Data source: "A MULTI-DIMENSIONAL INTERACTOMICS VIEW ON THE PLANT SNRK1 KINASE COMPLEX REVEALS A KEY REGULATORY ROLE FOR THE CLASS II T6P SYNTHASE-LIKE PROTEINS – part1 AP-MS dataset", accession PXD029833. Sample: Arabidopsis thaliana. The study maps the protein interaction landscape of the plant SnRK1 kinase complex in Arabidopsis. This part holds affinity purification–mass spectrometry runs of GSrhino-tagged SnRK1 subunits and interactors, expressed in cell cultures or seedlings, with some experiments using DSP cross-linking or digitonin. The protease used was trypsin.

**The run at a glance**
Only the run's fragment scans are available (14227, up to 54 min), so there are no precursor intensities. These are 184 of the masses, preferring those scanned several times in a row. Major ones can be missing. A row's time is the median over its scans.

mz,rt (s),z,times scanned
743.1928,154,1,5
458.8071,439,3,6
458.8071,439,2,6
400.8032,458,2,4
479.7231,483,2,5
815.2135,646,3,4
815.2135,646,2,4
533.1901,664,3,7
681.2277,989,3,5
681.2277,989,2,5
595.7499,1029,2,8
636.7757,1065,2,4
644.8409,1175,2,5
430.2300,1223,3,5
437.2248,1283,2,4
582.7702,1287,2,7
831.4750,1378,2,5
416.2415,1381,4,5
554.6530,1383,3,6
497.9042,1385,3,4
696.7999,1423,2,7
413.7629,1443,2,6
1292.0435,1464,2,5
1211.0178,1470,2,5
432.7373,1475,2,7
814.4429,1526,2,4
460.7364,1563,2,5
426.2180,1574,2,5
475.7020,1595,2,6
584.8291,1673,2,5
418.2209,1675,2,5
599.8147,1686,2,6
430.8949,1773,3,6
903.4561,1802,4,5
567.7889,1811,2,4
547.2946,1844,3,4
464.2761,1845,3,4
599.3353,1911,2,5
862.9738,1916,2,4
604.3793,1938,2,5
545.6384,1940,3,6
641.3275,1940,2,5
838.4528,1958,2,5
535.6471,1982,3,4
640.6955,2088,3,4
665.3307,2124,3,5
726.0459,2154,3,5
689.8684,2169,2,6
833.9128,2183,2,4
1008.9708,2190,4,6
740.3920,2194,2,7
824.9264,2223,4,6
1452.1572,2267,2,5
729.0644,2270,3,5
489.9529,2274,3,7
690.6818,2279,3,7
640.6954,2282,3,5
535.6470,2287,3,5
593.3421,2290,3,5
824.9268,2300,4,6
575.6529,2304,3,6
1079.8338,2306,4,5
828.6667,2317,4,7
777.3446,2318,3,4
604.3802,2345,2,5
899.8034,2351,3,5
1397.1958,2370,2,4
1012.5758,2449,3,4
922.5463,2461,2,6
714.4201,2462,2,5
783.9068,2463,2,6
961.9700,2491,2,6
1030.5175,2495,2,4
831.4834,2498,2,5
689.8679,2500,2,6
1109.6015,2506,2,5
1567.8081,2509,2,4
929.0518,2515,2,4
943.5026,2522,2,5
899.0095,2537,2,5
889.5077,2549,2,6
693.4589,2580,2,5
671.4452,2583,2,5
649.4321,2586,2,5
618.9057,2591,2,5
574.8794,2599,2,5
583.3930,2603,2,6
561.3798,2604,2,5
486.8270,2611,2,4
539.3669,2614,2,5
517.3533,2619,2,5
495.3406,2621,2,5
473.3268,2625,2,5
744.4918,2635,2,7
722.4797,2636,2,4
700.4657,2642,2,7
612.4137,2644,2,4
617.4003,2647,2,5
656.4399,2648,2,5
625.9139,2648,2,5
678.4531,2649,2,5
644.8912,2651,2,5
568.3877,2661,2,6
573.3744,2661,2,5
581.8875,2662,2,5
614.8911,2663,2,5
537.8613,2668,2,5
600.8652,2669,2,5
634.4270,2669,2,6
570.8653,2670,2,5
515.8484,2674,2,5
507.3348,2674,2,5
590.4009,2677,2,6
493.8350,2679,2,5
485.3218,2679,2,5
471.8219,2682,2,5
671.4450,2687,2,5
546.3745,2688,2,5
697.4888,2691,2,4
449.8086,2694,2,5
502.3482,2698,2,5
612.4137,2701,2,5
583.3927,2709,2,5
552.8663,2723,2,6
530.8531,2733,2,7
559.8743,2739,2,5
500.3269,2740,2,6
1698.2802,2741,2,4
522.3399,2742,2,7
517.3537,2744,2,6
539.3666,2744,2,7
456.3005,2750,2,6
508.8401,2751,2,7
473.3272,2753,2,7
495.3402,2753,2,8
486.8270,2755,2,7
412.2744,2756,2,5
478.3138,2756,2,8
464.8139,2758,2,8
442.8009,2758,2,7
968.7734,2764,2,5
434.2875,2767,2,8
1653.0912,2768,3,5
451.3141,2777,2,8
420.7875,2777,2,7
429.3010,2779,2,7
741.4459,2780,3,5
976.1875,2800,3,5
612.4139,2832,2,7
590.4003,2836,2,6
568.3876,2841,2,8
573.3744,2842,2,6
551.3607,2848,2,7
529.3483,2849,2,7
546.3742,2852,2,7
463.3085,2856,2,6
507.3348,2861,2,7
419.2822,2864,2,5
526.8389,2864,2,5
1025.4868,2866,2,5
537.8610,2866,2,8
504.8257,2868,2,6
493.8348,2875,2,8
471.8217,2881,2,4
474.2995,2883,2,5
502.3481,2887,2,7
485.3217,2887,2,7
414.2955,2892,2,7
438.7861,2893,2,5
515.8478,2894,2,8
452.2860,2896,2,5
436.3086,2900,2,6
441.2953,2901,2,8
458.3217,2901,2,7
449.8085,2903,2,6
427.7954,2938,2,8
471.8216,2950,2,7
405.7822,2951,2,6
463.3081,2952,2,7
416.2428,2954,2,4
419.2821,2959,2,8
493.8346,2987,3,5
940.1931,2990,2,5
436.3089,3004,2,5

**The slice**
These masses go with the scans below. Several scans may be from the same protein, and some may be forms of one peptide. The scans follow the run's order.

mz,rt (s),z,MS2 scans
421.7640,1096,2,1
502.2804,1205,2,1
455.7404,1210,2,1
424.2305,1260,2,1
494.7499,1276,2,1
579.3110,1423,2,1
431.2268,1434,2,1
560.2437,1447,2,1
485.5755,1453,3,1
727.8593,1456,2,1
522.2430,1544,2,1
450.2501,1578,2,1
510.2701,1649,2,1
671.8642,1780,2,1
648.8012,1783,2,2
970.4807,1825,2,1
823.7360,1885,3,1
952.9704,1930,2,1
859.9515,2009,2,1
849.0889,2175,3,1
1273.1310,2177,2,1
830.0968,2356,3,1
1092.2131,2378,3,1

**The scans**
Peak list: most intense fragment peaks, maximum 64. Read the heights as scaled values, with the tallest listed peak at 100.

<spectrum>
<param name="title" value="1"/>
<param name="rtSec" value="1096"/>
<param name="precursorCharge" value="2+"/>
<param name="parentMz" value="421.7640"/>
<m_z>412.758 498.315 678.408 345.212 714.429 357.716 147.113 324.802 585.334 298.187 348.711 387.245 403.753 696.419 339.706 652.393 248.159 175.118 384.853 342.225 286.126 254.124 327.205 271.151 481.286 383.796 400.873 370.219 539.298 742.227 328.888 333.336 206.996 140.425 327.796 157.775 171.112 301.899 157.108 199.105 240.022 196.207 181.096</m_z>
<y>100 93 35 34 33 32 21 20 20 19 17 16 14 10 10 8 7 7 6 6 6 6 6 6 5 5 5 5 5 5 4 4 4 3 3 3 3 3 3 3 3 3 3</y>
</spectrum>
Suggested sequence: RNVKPTK, 98%
Fragment annotation: 412.758 -> prec-H2O²⁺; 498.315 -> b(4); 678.408 -> b(6)-H2O; 345.212 -> y(3); 147.113 -> y(1); 298.187 -> b(5)²⁺; 348.711 -> b(6)²⁺; 696.419 -> b(6); 339.706 -> b(6)-H2O²⁺; 248.159 -> y(2); 342.225 -> a(3); 254.124 -> b(2)-NH3; 327.205 -> y(3)-H2O; 271.151 -> b(2); 481.286 -> b(4)-NH3; 370.219 -> b(3)

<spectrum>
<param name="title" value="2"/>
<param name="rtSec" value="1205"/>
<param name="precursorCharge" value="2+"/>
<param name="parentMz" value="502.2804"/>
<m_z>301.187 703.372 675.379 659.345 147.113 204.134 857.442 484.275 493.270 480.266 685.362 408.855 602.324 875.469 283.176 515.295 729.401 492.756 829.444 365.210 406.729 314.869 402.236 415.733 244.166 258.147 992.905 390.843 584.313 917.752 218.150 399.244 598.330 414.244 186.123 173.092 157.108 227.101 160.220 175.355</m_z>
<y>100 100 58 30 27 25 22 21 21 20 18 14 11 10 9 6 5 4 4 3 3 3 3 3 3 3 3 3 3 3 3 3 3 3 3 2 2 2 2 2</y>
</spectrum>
Suggested sequence: RTGVTSTPGK, 99%
Fragment annotation: 301.187 -> y(3); 703.372 -> b(7); 675.379 -> a(7); 147.113 -> y(1); 204.134 -> y(2); 857.442 -> b(9); 493.270 -> prec-H2O²⁺; 685.362 -> b(7)-H2O; 602.324 -> b(6); 283.176 -> y(3)-H2O; 515.295 -> b(5); 829.444 -> y(9)-H2O; 402.236 -> y(4); 258.147 -> b(5)²⁺; 584.313 -> b(6)-H2O; 414.244 -> b(4); 186.123 -> y(2)-H2O

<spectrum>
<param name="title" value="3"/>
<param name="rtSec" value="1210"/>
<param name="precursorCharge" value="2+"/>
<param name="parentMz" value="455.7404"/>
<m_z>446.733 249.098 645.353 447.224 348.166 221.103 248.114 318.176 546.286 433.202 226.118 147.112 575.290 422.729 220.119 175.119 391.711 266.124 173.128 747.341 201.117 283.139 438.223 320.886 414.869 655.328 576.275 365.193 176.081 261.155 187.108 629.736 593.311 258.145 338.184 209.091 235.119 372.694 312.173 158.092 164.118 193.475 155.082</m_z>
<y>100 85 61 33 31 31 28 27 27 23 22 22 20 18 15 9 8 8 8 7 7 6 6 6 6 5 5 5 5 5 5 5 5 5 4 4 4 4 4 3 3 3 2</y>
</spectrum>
Suggested sequence: QHVIDGNK, 99%
Fragment annotation: 446.733 -> prec-H2O²⁺; 249.098 -> b(2)-NH3; 645.353 -> y(6); 447.224 -> prec-NH3²⁺; 348.166 -> b(3)-NH3; 248.114 -> b(2)-H2O; 318.176 -> y(3); 546.286 -> y(5); 433.202 -> y(4); 147.112 -> y(1); 575.290 -> b(5)-H2O; 391.711 -> y(7)²⁺; 266.124 -> b(2); 747.341 -> b(7)-NH3; 576.275 -> b(5)-NH3; 365.193 -> b(3); 261.155 -> y(2)

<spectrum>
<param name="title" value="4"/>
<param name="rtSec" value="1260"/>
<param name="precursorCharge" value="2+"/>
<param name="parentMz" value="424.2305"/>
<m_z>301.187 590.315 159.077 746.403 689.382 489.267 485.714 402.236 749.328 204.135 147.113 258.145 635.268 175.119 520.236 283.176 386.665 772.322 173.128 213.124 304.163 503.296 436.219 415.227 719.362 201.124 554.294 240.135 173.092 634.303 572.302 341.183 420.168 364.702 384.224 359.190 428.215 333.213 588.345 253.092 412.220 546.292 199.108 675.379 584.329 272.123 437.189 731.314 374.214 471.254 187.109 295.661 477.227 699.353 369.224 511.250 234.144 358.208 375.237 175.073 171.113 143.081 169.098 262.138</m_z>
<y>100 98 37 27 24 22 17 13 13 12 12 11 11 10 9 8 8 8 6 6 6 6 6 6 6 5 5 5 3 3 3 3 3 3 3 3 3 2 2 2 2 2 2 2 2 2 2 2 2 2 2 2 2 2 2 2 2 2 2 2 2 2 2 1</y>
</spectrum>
Compared with scan 2, the neutral mass is about 156.10 Da lighter. The peaks in common include scan 2's y(1), y(2), y(3) and y(4). Shifted by that mass: scan 2's b(4) to 258.145 (b(3) here), b(5) to 359.190 (b(4) here).
Suggested sequence: TGVTSTPGK, 99%
Fragment annotation: 301.187 -> y(3); 590.315 -> y(6); 159.077 -> b(2); 746.403 -> y(8); 689.382 -> y(7); 489.267 -> y(5); 402.236 -> y(4); 204.135 -> y(2); 147.113 -> y(1); 258.145 -> b(3); 283.176 -> y(3)-H2O; 173.128 -> internal VT-CO; 415.227 -> prec-H2O²⁺; 201.124 -> internal VT; 240.135 -> b(3)-H2O; 572.302 -> y(6)-H2O; 341.183 -> b(4)-H2O; 364.702 -> y(8)-H2O²⁺; 384.224 -> y(4)-H2O; 359.190 -> b(4); 428.215 -> b(5)-H2O; 199.108 -> internal TP; 471.254 -> y(5)-H2O; 187.109 -> y(2)-NH3; 295.661 -> y(6)²⁺; 171.113 -> internal TP-CO

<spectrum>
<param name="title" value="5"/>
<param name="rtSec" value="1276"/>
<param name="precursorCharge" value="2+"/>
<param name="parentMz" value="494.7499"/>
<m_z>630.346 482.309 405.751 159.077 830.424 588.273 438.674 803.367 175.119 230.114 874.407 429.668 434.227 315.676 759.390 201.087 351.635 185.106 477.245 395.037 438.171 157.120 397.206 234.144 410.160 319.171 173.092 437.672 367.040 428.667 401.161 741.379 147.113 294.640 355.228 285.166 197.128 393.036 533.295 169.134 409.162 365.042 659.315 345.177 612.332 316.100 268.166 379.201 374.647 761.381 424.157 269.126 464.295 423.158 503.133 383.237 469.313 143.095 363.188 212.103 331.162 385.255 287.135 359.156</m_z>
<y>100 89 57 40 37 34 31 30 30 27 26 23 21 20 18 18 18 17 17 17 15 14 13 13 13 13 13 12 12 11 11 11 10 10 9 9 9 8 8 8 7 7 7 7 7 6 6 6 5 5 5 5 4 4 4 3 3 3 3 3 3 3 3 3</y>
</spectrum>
Suggested sequence: SAAEPVAESK, 99%
Fragment annotation: 630.346 -> y(6); 159.077 -> b(2); 830.424 -> y(8); 230.114 -> b(3); 434.227 -> y(4); 315.676 -> y(6)²⁺; 759.390 -> y(7); 397.206 -> internal AEPV; 234.144 -> y(2); 741.379 -> y(7)-H2O; 147.113 -> y(1); 533.295 -> y(5); 345.177 -> y(3)-H2O; 612.332 -> y(6)-H2O; 268.166 -> internal PVA; 363.188 -> y(3); 212.103 -> b(3)-H2O; 331.162 -> a(4); 359.156 -> b(4)

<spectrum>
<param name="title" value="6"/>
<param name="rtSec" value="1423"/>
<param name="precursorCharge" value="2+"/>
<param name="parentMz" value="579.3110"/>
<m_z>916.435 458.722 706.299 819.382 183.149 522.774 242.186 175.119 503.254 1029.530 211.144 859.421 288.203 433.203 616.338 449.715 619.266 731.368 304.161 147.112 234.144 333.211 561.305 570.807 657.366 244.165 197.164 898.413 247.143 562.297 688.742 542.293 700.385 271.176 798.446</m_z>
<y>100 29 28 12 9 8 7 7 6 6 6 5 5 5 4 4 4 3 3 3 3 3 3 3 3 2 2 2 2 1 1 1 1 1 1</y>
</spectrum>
Suggested sequence: LKPLSADEER, 99%
Fragment annotation: 916.435 -> y(8); 458.722 -> y(8)²⁺; 706.299 -> y(6); 819.382 -> y(7); 183.149 -> internal PL-CO; 242.186 -> b(2); 175.119 -> y(1); 211.144 -> internal PL; 433.203 -> y(3); 449.715 -> y(8)-H2O²⁺; 619.266 -> y(5); 304.161 -> y(2)

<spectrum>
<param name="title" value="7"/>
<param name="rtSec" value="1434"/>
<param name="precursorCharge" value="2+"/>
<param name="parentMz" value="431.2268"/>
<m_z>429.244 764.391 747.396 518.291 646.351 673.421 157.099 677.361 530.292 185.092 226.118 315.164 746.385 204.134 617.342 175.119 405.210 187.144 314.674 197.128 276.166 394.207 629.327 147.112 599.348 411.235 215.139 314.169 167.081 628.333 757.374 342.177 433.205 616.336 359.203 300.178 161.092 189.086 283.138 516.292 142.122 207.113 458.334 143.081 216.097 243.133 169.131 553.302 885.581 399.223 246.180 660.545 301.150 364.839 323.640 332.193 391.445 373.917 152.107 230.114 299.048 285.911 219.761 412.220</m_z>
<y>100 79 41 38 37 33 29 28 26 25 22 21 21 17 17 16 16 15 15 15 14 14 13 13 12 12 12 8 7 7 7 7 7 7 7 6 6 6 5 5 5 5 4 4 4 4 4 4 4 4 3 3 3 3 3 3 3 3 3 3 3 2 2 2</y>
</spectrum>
Suggested sequence: PSFTPQGK, 99%
Fragment annotation: 429.244 -> y(4); 764.391 -> y(7); 157.099 -> a(2); 677.361 -> y(6); 530.292 -> y(5); 185.092 -> b(2); 226.118 -> internal PQ; 315.164 -> y(3)-NH3; 746.385 -> y(7)-H2O; 204.134 -> y(2); 405.210 -> a(4); 147.112 -> y(1); 411.235 -> y(4)-H2O; 167.081 -> b(2)-H2O; 433.205 -> b(4); 283.138 -> internal PQG; 332.193 -> y(3); 412.220 -> y(4)-NH3

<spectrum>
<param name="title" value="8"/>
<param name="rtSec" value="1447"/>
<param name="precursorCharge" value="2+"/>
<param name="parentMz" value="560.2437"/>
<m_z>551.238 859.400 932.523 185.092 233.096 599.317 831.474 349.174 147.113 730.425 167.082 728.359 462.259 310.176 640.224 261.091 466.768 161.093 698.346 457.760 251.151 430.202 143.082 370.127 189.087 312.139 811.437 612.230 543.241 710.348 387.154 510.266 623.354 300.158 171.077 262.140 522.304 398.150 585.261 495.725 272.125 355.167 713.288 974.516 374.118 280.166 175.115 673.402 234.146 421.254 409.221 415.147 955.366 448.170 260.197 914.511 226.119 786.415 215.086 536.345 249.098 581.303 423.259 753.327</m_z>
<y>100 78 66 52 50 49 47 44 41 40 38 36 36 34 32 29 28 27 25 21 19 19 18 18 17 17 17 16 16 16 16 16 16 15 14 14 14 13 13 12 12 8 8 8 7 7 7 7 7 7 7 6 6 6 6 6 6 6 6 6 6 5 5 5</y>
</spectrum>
Suggested sequence: EMMEHLSDK, 99%
Fragment annotation: 551.238 -> prec-H2O²⁺; 859.400 -> y(7); 233.096 -> a(2); 599.317 -> y(5); 349.174 -> y(3); 147.113 -> y(1); 728.359 -> y(6); 462.259 -> y(4); 640.224 -> b(5)-H2O; 261.091 -> b(2); 251.151 -> internal HL; 430.202 -> y(7)²⁺; 710.348 -> y(6)-H2O; 300.158 -> y(5)²⁺; 262.140 -> y(2); 398.150 -> internal MEH; 495.725 -> y(8)²⁺; 374.118 -> b(3)-H2O; 955.366 -> b(8)-H2O; 581.303 -> y(5)-H2O
Likely also present: STTTGHLIYK/2 at m/z 560.80, with 189.087 -> b(2); 310.176 -> y(2); 423.259 -> y(3); 536.345 -> y(4); 585.261 -> b(6); 673.402 -> y(5); 698.346 -> b(7); 730.425 -> y(6); 811.437 -> b(8); 831.474 -> y(7); 932.523 -> y(8)

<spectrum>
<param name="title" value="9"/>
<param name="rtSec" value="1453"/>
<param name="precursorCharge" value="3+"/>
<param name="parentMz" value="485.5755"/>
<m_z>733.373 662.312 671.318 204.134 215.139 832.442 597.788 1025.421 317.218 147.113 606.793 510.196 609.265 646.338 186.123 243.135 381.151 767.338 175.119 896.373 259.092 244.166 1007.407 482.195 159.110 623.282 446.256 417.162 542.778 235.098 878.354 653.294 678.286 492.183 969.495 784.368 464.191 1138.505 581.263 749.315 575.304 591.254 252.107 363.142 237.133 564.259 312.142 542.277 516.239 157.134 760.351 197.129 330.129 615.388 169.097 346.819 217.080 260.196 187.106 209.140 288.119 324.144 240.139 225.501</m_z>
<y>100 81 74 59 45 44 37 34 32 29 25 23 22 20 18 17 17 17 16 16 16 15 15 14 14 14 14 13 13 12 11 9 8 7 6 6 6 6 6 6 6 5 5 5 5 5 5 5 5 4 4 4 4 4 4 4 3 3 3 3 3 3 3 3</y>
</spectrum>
Suggested sequence: IEENHVSAEEIGK, 99%
Fragment annotation: 733.373 -> y(7); 662.312 -> y(12)-H2O²⁺; 671.318 -> y(12)²⁺; 204.134 -> y(2); 215.139 -> a(2); 832.442 -> y(8); 597.788 -> y(11)-H2O²⁺; 317.218 -> y(3); 147.113 -> y(1); 606.793 -> y(11)²⁺; 510.196 -> internal EENH; 646.338 -> y(6); 186.123 -> y(2)-H2O; 243.135 -> b(2); 381.151 -> internal ENH; 259.092 -> internal EE; 159.110 -> y(3)²⁺; 623.282 -> b(5); 446.256 -> y(4); 417.162 -> internal SAEE; 969.495 -> y(9); 1138.505 -> b(10); 575.304 -> y(5); 252.107 -> internal NH; 363.142 -> internal ENH-H2O; 237.133 -> internal HV; 312.142 -> b(5)²⁺; 542.277 -> y(10)²⁺; 330.129 -> internal AEE; 187.106 -> y(2)-NH3; 209.140 -> internal HV-CO; 288.119 -> internal SAE

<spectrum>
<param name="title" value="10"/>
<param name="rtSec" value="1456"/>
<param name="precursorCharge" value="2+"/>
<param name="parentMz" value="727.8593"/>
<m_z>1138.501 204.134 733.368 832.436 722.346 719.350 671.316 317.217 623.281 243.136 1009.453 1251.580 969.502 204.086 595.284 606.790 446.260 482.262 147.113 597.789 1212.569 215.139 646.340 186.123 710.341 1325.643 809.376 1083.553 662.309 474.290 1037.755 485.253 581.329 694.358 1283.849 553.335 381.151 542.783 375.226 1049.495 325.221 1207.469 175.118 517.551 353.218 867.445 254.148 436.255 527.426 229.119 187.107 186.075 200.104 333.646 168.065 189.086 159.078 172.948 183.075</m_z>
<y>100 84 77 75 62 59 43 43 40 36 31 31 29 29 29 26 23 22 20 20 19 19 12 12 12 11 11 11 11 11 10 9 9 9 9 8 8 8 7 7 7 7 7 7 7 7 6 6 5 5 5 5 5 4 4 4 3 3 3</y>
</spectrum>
The same neutral mass as scan 9, at another charge and at about the same time. Recurring here: scan 9's y(3), y(4), y(6), y(7), y(8), y(9), y(11)²⁺ and y(12)²⁺.
Suggested sequence: IEENHVSAEEIGK, 99%
Fragment annotation: 1138.501 -> b(10); 204.134 -> y(2); 733.368 -> y(7); 832.436 -> y(8); 722.346 -> b(6); 719.350 -> prec-NH3²⁺; 671.316 -> y(12)²⁺; 317.217 -> y(3); 623.281 -> b(5); 243.136 -> b(2); 1009.453 -> b(9); 1251.580 -> b(11); 969.502 -> y(9); 595.284 -> a(5); 606.790 -> y(11)²⁺; 446.260 -> y(4); 147.113 -> y(1); 597.789 -> y(11)-H2O²⁺; 1212.569 -> y(11); 215.139 -> a(2); 646.340 -> y(6); 186.123 -> y(2)-H2O; 809.376 -> b(7); 1083.553 -> y(10); 662.309 -> y(12)-H2O²⁺; 485.253 -> y(9)²⁺; 381.151 -> internal ENH; 187.107 -> y(2)-NH3

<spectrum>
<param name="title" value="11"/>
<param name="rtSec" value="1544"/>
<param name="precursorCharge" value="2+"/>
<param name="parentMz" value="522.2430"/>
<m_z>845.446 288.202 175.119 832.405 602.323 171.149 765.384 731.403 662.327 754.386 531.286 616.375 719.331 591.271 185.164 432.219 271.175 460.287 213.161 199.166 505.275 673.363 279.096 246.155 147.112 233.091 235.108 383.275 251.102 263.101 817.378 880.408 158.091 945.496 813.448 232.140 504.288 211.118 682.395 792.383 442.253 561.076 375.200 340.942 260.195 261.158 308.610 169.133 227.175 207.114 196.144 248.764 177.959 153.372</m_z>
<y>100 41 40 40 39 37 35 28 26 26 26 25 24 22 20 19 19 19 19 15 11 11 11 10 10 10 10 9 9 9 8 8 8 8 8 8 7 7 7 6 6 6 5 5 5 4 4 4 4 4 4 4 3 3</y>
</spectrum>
Suggested sequence: YDYAVGEAR, 99%
Fragment annotation: 175.119 -> y(1); 602.323 -> y(6); 765.384 -> y(7); 531.286 -> y(5); 432.219 -> y(4); 279.096 -> b(2); 246.155 -> y(2); 251.102 -> a(2); 880.408 -> y(8); 158.091 -> y(1)-NH3; 375.200 -> y(3)

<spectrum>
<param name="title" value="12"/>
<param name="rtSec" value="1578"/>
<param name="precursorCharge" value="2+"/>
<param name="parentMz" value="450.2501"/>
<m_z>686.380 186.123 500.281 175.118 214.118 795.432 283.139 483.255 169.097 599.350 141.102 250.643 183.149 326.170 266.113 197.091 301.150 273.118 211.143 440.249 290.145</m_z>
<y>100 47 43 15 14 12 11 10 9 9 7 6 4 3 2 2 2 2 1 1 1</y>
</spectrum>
Suggested sequence: NVSVPIDR, 99%
Fragment annotation: 686.380 -> y(6); 186.123 -> a(2); 500.281 -> y(4); 175.118 -> y(1); 214.118 -> b(2); 283.139 -> b(3)-H2O; 483.255 -> y(4)-NH3; 599.350 -> y(5); 250.643 -> y(4)²⁺; 183.149 -> internal PI-CO; 326.170 -> internal PID; 197.091 -> b(2)-NH3; 301.150 -> b(3); 273.118 -> y(2)-NH3; 211.143 -> internal PI; 290.145 -> y(2)

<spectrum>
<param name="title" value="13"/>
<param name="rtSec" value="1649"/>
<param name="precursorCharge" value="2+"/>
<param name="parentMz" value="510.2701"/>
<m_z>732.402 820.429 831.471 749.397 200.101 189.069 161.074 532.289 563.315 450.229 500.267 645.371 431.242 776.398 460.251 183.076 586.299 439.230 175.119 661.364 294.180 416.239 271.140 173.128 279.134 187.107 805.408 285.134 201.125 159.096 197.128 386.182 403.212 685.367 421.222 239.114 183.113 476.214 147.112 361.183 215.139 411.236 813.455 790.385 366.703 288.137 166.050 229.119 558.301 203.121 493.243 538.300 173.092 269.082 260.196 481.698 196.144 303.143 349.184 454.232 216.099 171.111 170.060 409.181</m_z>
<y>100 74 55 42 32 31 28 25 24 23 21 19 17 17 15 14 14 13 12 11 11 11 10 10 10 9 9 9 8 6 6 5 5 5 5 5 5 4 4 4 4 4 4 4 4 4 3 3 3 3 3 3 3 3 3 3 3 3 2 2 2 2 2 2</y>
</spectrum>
Suggested sequence: GMVSITHFK, 99%
Fragment annotation: 732.402 -> y(6); 831.471 -> y(7); 189.069 -> b(2); 161.074 -> a(2); 532.289 -> y(4); 645.371 -> y(5); 431.242 -> y(3); 439.230 -> internal SITH; 294.180 -> y(2); 416.239 -> y(7)²⁺; 386.182 -> internal THF; 147.112 -> y(1); 813.455 -> y(7)-H2O; 366.703 -> y(6)²⁺; 288.137 -> b(3)

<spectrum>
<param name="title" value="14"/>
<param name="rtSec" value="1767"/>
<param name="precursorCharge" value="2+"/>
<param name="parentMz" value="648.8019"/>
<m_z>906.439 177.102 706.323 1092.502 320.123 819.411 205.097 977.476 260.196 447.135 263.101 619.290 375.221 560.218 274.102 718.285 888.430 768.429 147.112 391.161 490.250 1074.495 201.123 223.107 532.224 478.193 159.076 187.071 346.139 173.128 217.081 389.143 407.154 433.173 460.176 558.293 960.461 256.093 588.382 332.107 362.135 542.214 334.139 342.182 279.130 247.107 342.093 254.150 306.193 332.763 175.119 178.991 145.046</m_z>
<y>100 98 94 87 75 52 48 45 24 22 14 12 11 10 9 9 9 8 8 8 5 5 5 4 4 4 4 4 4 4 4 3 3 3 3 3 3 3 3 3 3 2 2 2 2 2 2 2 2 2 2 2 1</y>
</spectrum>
Suggested sequence: GFDASLSEDDIK, 99%
Fragment annotation: 906.439 -> y(8); 177.102 -> a(2); 706.323 -> y(6); 1092.502 -> y(10); 320.123 -> b(3); 819.411 -> y(7); 205.097 -> b(2); 977.476 -> y(9); 260.196 -> y(2); 447.135 -> internal SEDD; 263.101 -> internal FD; 619.290 -> y(5); 375.221 -> y(3); 274.102 -> internal DAS; 888.430 -> y(8)-H2O; 147.112 -> y(1); 391.161 -> b(4); 490.250 -> y(4); 1074.495 -> y(10)-H2O; 201.123 -> internal SL; 478.193 -> b(5); 159.076 -> internal AS; 187.071 -> internal DA; 173.128 -> internal SL-CO; 217.081 -> internal SE; 460.176 -> b(5)-H2O; 256.093 -> internal DAS-H2O; 332.107 -> internal SED; 334.139 -> internal FDA

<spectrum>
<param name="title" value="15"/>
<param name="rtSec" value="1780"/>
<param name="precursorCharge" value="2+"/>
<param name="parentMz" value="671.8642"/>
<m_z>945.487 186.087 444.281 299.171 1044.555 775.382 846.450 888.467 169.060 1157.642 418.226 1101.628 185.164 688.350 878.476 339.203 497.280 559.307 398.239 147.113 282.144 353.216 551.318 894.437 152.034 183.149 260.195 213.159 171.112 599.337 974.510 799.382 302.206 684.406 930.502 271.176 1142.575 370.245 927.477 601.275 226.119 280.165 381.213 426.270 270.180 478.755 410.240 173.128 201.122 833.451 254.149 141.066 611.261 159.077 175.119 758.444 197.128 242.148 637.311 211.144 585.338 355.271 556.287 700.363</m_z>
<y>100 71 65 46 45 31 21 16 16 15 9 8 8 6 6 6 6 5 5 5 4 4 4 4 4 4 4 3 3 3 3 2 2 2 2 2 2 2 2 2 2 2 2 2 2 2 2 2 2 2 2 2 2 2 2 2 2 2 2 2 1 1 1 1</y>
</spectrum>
Suggested sequence: GQLVGLSEDPSIK, 99%
Fragment annotation: 945.487 -> y(9); 186.087 -> b(2); 444.281 -> y(4); 299.171 -> b(3); 1044.555 -> y(10); 775.382 -> y(7); 888.467 -> y(8); 169.060 -> b(2)-NH3; 1157.642 -> y(11); 185.164 -> internal LV-CO; 688.350 -> y(6); 559.307 -> y(5); 398.239 -> b(4); 147.113 -> y(1); 282.144 -> b(3)-NH3; 551.318 -> b(6)-NH3; 260.195 -> y(2); 213.159 -> internal LV; 171.112 -> internal GL; 271.176 -> a(3); 370.245 -> a(4); 927.477 -> y(9)-H2O; 381.213 -> b(4)-NH3; 426.270 -> y(4)-H2O; 270.180 -> internal LVG; 173.128 -> internal LS-CO; 201.122 -> internal LS; 242.148 -> internal QL

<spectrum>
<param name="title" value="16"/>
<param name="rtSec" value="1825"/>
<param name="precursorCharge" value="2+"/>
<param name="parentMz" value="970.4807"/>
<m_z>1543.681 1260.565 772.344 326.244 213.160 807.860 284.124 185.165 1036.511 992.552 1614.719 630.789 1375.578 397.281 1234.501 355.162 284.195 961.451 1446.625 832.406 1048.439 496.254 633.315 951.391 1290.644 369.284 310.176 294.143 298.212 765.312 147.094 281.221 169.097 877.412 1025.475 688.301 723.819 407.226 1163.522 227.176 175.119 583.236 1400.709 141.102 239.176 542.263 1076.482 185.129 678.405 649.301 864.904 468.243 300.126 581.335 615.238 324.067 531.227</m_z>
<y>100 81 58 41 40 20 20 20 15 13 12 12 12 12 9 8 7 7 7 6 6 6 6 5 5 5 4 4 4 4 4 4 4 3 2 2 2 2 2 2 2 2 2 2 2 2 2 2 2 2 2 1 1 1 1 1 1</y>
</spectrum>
Suggested sequence: VILAPADPSDEAQHWYK, 99%
Fragment annotation: 1543.681 -> y(13); 1260.565 -> y(10); 772.344 -> y(13)²⁺; 326.244 -> b(3); 213.160 -> b(2); 807.860 -> y(14)²⁺; 284.124 -> internal PAD; 185.165 -> a(2); 1614.719 -> y(14); 630.789 -> y(10)²⁺; 1375.578 -> y(11); 397.281 -> b(4); 355.162 -> internal APAD; 961.451 -> y(7); 1446.625 -> y(12); 832.406 -> y(6); 496.254 -> y(3); 633.315 -> y(4); 369.284 -> a(4); 310.176 -> y(2); 298.212 -> internal ILA; 169.097 -> internal AP; 688.301 -> y(11)²⁺; 723.819 -> y(12)²⁺; 1163.522 -> y(9); 227.176 -> internal IL; 583.236 -> internal PADPSD; 141.102 -> internal AP-CO; 1076.482 -> y(8); 185.129 -> internal LA

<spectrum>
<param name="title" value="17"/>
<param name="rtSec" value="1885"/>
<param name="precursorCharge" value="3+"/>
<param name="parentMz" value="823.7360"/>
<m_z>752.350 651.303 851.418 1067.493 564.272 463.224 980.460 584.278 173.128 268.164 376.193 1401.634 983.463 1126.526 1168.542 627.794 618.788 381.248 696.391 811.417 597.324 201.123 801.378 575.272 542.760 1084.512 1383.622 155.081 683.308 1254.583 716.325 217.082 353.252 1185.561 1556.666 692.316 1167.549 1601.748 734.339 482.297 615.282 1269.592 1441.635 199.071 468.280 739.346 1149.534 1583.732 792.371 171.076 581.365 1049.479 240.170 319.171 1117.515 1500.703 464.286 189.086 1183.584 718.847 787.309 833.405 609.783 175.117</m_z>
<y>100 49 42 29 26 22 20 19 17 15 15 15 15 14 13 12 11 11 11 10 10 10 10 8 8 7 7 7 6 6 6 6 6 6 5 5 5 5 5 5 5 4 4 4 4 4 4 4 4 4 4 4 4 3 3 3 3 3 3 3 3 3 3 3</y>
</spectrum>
Suggested sequence: unknown

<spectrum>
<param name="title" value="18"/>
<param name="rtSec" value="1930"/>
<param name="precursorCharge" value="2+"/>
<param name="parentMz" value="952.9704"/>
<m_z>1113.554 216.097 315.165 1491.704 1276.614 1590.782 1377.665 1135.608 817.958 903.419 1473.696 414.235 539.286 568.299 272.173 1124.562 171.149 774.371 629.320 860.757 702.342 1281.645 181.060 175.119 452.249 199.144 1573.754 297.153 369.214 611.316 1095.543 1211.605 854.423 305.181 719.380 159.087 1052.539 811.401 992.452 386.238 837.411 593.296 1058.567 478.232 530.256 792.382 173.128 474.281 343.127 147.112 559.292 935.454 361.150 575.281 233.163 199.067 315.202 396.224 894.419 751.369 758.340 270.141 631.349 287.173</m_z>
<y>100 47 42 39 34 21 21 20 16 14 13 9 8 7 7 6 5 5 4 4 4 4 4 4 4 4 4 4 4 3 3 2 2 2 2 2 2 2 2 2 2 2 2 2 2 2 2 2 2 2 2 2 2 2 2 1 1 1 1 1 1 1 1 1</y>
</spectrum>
Suggested sequence: SQVVNTYPLSNYSFGTK, 99%
Fragment annotation: 1113.554 -> y(10); 216.097 -> b(2); 315.165 -> b(3); 1491.704 -> y(13); 1276.614 -> y(11); 1590.782 -> y(14); 1377.665 -> y(12); 903.419 -> y(8); 1473.696 -> y(13)-H2O; 414.235 -> b(4); 539.286 -> y(5); 171.149 -> internal VV-CO; 774.371 -> b(7)-H2O; 629.320 -> b(6); 702.342 -> y(6); 452.249 -> y(4); 199.144 -> internal VV; 1573.754 -> y(14)-NH3; 297.153 -> b(3)-H2O; 611.316 -> b(6)-H2O; 1095.543 -> y(10)-H2O; 305.181 -> y(3); 386.238 -> a(4); 478.232 -> internal VNTY; 792.382 -> b(7); 147.112 -> y(1); 575.281 -> internal PLSNY; 396.224 -> b(4)-H2O; 287.173 -> a(3)

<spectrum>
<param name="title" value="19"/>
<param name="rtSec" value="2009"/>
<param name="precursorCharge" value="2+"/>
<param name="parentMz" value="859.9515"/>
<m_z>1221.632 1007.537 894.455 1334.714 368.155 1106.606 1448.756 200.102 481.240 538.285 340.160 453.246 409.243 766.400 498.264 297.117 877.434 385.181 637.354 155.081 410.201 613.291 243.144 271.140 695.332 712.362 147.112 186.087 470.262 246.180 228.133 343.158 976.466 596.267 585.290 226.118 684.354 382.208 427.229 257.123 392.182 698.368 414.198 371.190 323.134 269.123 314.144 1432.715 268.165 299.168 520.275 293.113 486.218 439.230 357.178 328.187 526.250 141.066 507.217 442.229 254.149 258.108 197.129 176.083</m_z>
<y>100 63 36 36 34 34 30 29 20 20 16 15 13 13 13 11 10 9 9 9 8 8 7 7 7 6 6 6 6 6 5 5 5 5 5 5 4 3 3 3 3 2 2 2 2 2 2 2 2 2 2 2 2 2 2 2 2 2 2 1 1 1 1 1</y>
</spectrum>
Suggested sequence: AGAANLDVIQEVEYVK, 99%
Fragment annotation: 1221.632 -> y(10); 1007.537 -> y(8); 894.455 -> y(7); 1334.714 -> y(11); 368.155 -> b(5)-NH3; 1106.606 -> y(9); 1448.756 -> y(12); 200.102 -> b(3); 481.240 -> b(6)-NH3; 538.285 -> y(4); 409.243 -> y(3); 766.400 -> y(6); 498.264 -> b(6); 877.434 -> y(7)-NH3; 385.181 -> b(5); 637.354 -> y(5); 613.291 -> b(7); 243.144 -> a(4); 271.140 -> b(4); 695.332 -> b(8)-NH3; 712.362 -> b(8); 147.112 -> y(1); 186.087 -> internal AN; 470.262 -> internal VIQE; 246.180 -> y(2); 228.133 -> internal NL; 343.158 -> internal NLD; 596.267 -> b(7)-NH3; 257.123 -> internal AAN; 392.182 -> internal VEY; 414.198 -> internal ANLD; 371.190 -> internal IQE; 314.144 -> internal GAAN; 299.168 -> internal ANL; 520.275 -> y(4)-H2O; 293.113 -> internal EY; 486.218 -> internal QEVE; 357.178 -> internal QEV; 328.187 -> internal LDV; 442.229 -> internal NLDV; 258.108 -> internal QE

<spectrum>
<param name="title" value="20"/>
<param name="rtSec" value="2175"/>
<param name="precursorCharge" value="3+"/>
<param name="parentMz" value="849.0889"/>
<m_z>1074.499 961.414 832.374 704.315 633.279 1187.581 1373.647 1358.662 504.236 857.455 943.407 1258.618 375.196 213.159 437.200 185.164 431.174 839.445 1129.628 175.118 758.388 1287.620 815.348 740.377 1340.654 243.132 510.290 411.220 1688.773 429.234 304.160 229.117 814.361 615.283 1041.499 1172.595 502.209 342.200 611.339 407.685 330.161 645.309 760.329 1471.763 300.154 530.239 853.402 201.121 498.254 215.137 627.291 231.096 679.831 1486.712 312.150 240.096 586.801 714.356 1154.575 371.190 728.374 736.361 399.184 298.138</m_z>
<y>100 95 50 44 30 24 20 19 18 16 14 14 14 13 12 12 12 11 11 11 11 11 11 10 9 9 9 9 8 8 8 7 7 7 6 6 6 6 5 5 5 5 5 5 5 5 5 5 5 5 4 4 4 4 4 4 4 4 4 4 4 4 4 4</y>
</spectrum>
Suggested sequence: VLESVTEVSDIDAIIEQAEEAER, 99%
Fragment annotation: 1074.499 -> y(9); 961.414 -> y(8); 832.374 -> y(7); 704.315 -> y(6); 633.279 -> y(5); 1187.581 -> y(10); 1373.647 -> y(12); 1358.662 -> b(13); 504.236 -> y(4); 857.455 -> b(8); 943.407 -> y(8)-H2O; 1258.618 -> y(11); 375.196 -> y(3); 213.159 -> b(2); 185.164 -> a(2); 431.174 -> internal EVSD; 839.445 -> b(8)-H2O; 175.118 -> y(1); 758.388 -> b(7); 1287.620 -> b(12); 815.348 -> y(7)-NH3; 740.377 -> b(7)-H2O; 1340.654 -> b(13)-H2O; 243.132 -> internal LE; 510.290 -> b(5)-H2O; 411.220 -> b(4)-H2O; 1688.773 -> y(15); 429.234 -> b(4); 304.160 -> y(2); 229.117 -> internal EV; 814.361 -> y(7)-H2O; 1041.499 -> b(10)-H2O; 1172.595 -> b(11); 342.200 -> b(3); 611.339 -> b(6)-H2O; 407.685 -> y(7)-H2O²⁺; 330.161 -> internal LES; 300.154 -> internal IDA; 201.121 -> internal VT; 215.137 -> internal LE-CO; 231.096 -> internal TE; 1154.575 -> b(11)-H2O; 371.190 -> internal IEQ

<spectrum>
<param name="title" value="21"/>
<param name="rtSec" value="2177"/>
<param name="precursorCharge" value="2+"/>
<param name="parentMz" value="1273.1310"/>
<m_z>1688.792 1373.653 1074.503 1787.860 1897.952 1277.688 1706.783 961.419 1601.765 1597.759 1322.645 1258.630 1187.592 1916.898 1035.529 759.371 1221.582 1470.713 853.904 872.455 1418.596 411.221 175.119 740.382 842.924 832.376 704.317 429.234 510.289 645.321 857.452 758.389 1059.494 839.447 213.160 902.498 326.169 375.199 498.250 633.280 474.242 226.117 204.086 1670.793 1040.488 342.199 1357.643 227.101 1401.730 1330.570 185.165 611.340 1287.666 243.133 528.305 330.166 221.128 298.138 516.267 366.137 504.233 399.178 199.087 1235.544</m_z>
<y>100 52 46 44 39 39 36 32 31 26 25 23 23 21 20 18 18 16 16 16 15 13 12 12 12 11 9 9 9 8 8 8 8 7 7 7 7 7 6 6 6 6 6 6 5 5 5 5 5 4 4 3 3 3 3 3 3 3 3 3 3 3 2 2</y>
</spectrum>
Same neutral mass as scan 20, in a different charge state and at about the same time. Recurring here: that scan's y(6), y(7), y(8), y(9), y(10), y(11), y(12) and y(15).
Suggested sequence: VLESVTEVSDIDAIIEQAEEAER, 99%
Fragment annotation: 1688.792 -> y(15); 1373.653 -> y(12); 1074.503 -> y(9); 1787.860 -> y(16); 961.419 -> y(8); 1601.765 -> y(14); 1258.630 -> y(11); 1187.592 -> y(10); 1916.898 -> y(17); 411.221 -> b(4)-H2O; 175.119 -> y(1); 740.382 -> b(7)-H2O; 832.376 -> y(7); 704.317 -> y(6); 429.234 -> b(4); 510.289 -> b(5)-H2O; 857.452 -> b(8); 758.389 -> b(7); 839.447 -> b(8)-H2O; 213.160 -> b(2); 375.199 -> y(3); 633.280 -> y(5); 1670.793 -> y(15)-H2O; 342.199 -> b(3); 185.165 -> a(2); 611.340 -> b(6)-H2O; 243.133 -> internal LE; 528.305 -> b(5); 330.166 -> internal LES; 504.233 -> y(4)

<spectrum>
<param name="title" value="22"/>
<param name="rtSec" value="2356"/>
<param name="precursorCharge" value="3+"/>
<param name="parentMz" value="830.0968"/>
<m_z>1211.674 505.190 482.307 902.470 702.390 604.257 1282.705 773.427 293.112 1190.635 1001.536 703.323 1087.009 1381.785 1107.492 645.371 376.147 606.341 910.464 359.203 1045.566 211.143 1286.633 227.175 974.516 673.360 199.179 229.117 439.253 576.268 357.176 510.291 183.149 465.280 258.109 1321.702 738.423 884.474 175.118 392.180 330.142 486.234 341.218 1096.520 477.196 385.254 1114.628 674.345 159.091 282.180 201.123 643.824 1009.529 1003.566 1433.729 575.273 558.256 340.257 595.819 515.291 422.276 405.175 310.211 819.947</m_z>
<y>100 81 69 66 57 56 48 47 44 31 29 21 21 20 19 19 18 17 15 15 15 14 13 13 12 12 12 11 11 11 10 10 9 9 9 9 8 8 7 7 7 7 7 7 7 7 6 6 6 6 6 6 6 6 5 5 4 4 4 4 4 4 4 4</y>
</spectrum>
Suggested sequence: (pyro)-QTYEVVEQFVAPLVEAGYPPLR, 99%
Fragment annotation: 1211.674 -> y(11); 505.190 -> b(4); 482.307 -> y(4); 902.470 -> y(8); 702.390 -> y(6); 604.257 -> b(5); 1282.705 -> y(12); 773.427 -> y(7); 293.112 -> internal YE; 1001.536 -> y(9); 703.323 -> b(6); 1381.785 -> y(13); 1107.492 -> b(9); 645.371 -> y(5); 376.147 -> b(3); 606.341 -> y(11)²⁺; 211.143 -> internal PL; 229.117 -> internal EV; 439.253 -> internal PLVE; 576.268 -> a(5); 357.176 -> internal VEQ; 510.291 -> internal PLVEA; 183.149 -> internal PL-CO; 465.280 -> y(4)-NH3; 258.109 -> internal EQ; 175.118 -> y(1); 392.180 -> internal YEV; 477.196 -> a(4); 385.254 -> y(3); 1114.628 -> y(10); 282.180 -> internal APL; 201.123 -> internal EV-CO; 405.175 -> internal EQF; 310.211 -> internal PLV; 819.947 -> y(15)-H2O²⁺

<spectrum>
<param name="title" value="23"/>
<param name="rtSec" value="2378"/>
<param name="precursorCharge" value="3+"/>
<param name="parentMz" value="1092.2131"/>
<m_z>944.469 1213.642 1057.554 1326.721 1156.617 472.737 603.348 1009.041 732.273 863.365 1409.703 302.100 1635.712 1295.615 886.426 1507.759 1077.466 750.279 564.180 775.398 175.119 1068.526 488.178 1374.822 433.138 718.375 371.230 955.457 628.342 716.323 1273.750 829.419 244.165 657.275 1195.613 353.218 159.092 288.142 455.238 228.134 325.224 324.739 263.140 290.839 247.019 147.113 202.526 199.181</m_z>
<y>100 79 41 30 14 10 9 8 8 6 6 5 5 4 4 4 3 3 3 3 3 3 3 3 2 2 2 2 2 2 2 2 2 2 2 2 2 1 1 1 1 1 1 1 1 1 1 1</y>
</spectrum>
Suggested sequence: GEDMMSVLDVQEMLGLSLLGVIPEDSEVIR, 99%
Fragment annotation: 944.469 -> y(8); 1213.642 -> y(11); 1057.554 -> y(9); 1326.721 -> y(12); 1156.617 -> y(10); 472.737 -> y(8)²⁺; 603.348 -> y(5); 732.273 -> b(7)-H2O; 863.365 -> b(8); 302.100 -> b(3); 1635.712 -> b(15); 1077.466 -> b(10); 750.279 -> b(7); 564.180 -> b(5); 175.119 -> y(1); 433.138 -> b(4); 718.375 -> y(6); 371.230 -> internal LGLS; 657.275 -> internal PEDSEV; 228.134 -> internal VQ

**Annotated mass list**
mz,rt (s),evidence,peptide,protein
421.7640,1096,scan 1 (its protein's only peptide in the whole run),RNVKPTK,F4F15.150 (rests on one peptide)
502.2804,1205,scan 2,RTGVTSTPGK,LSG1-1 (or a close relative)
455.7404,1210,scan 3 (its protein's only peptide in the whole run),QHVIDGNK,EBP1 (rests on one peptide)
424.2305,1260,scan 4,TGVTSTPGK,LSG1-1 (or a close relative)
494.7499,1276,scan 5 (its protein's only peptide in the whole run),SAAEPVAESK,RPP2C (rests on one peptide)
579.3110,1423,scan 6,LKPLSADEER,CYCH1-1
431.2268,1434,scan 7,PSFTPQGK,NUCL1
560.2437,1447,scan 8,EMMEHLSDK,RH35
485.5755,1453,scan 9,IEENHVSAEEIGK,CYCH1-1
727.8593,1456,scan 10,IEENHVSAEEIGK,CYCH1-1
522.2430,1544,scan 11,YDYAVGEAR,GBPL3
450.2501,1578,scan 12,NVSVPIDR,NUCL1
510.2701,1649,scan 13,GMVSITHFK,RPS4
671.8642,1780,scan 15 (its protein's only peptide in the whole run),GQLVGLSEDPSIK,NRPD4 (rests on one peptide)
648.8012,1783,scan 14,GFDASLSEDDIK,NUCL1
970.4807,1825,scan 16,VILAPADPSDEAQHWYK,EULS3
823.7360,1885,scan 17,no label,-
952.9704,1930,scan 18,SQVVNTYPLSNYSFGTK,CFIS2
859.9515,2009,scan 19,AGAANLDVIQEVEYVK,RH35 (or a close relative)
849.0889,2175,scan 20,VLESVTEVSDIDAIIEQAEEAER,LSG1-1 (or a close relative)
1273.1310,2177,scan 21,VLESVTEVSDIDAIIEQAEEAER,LSG1-1 (or a close relative)
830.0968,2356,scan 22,(pyro)-QTYEVVEQFVAPLVEAGYPPLR,RH35
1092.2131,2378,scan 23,GEDMMSVLDVQEMLGLSLLGVIPEDSEVIR,MIND1

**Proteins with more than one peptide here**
- Scans 2, 4, 20 and 21: 3 peptides of GTPase LSG1-1 (LSG1-1, Q9SHS8). These scans cover residues 38-60 and 329-338 of its 537 residues. Each could also come from a close relative.
- Scans 6, 9 and 10: 2 peptides of Cyclin-H1-1 (CYCH1-1, Q8W5S1). These scans cover residues 68-77 and 136-148 of its 336 residues.
- Scans 7, 12 and 14: 3 peptides of Nucleolin 1 (NUCL1, Q9FVQ1). These scans cover residues 407-418, 433-440 and 543-550 of its 557 residues.
- Scans 8, 19 and 22: 3 peptides of DEAD-box ATP-dependent RNA helicase 35 (RH35, Q9LU46). These scans cover residues 80-88, 237-258 and 366-381 of its 591 residues. 1 of the peptides could also come from a close relative.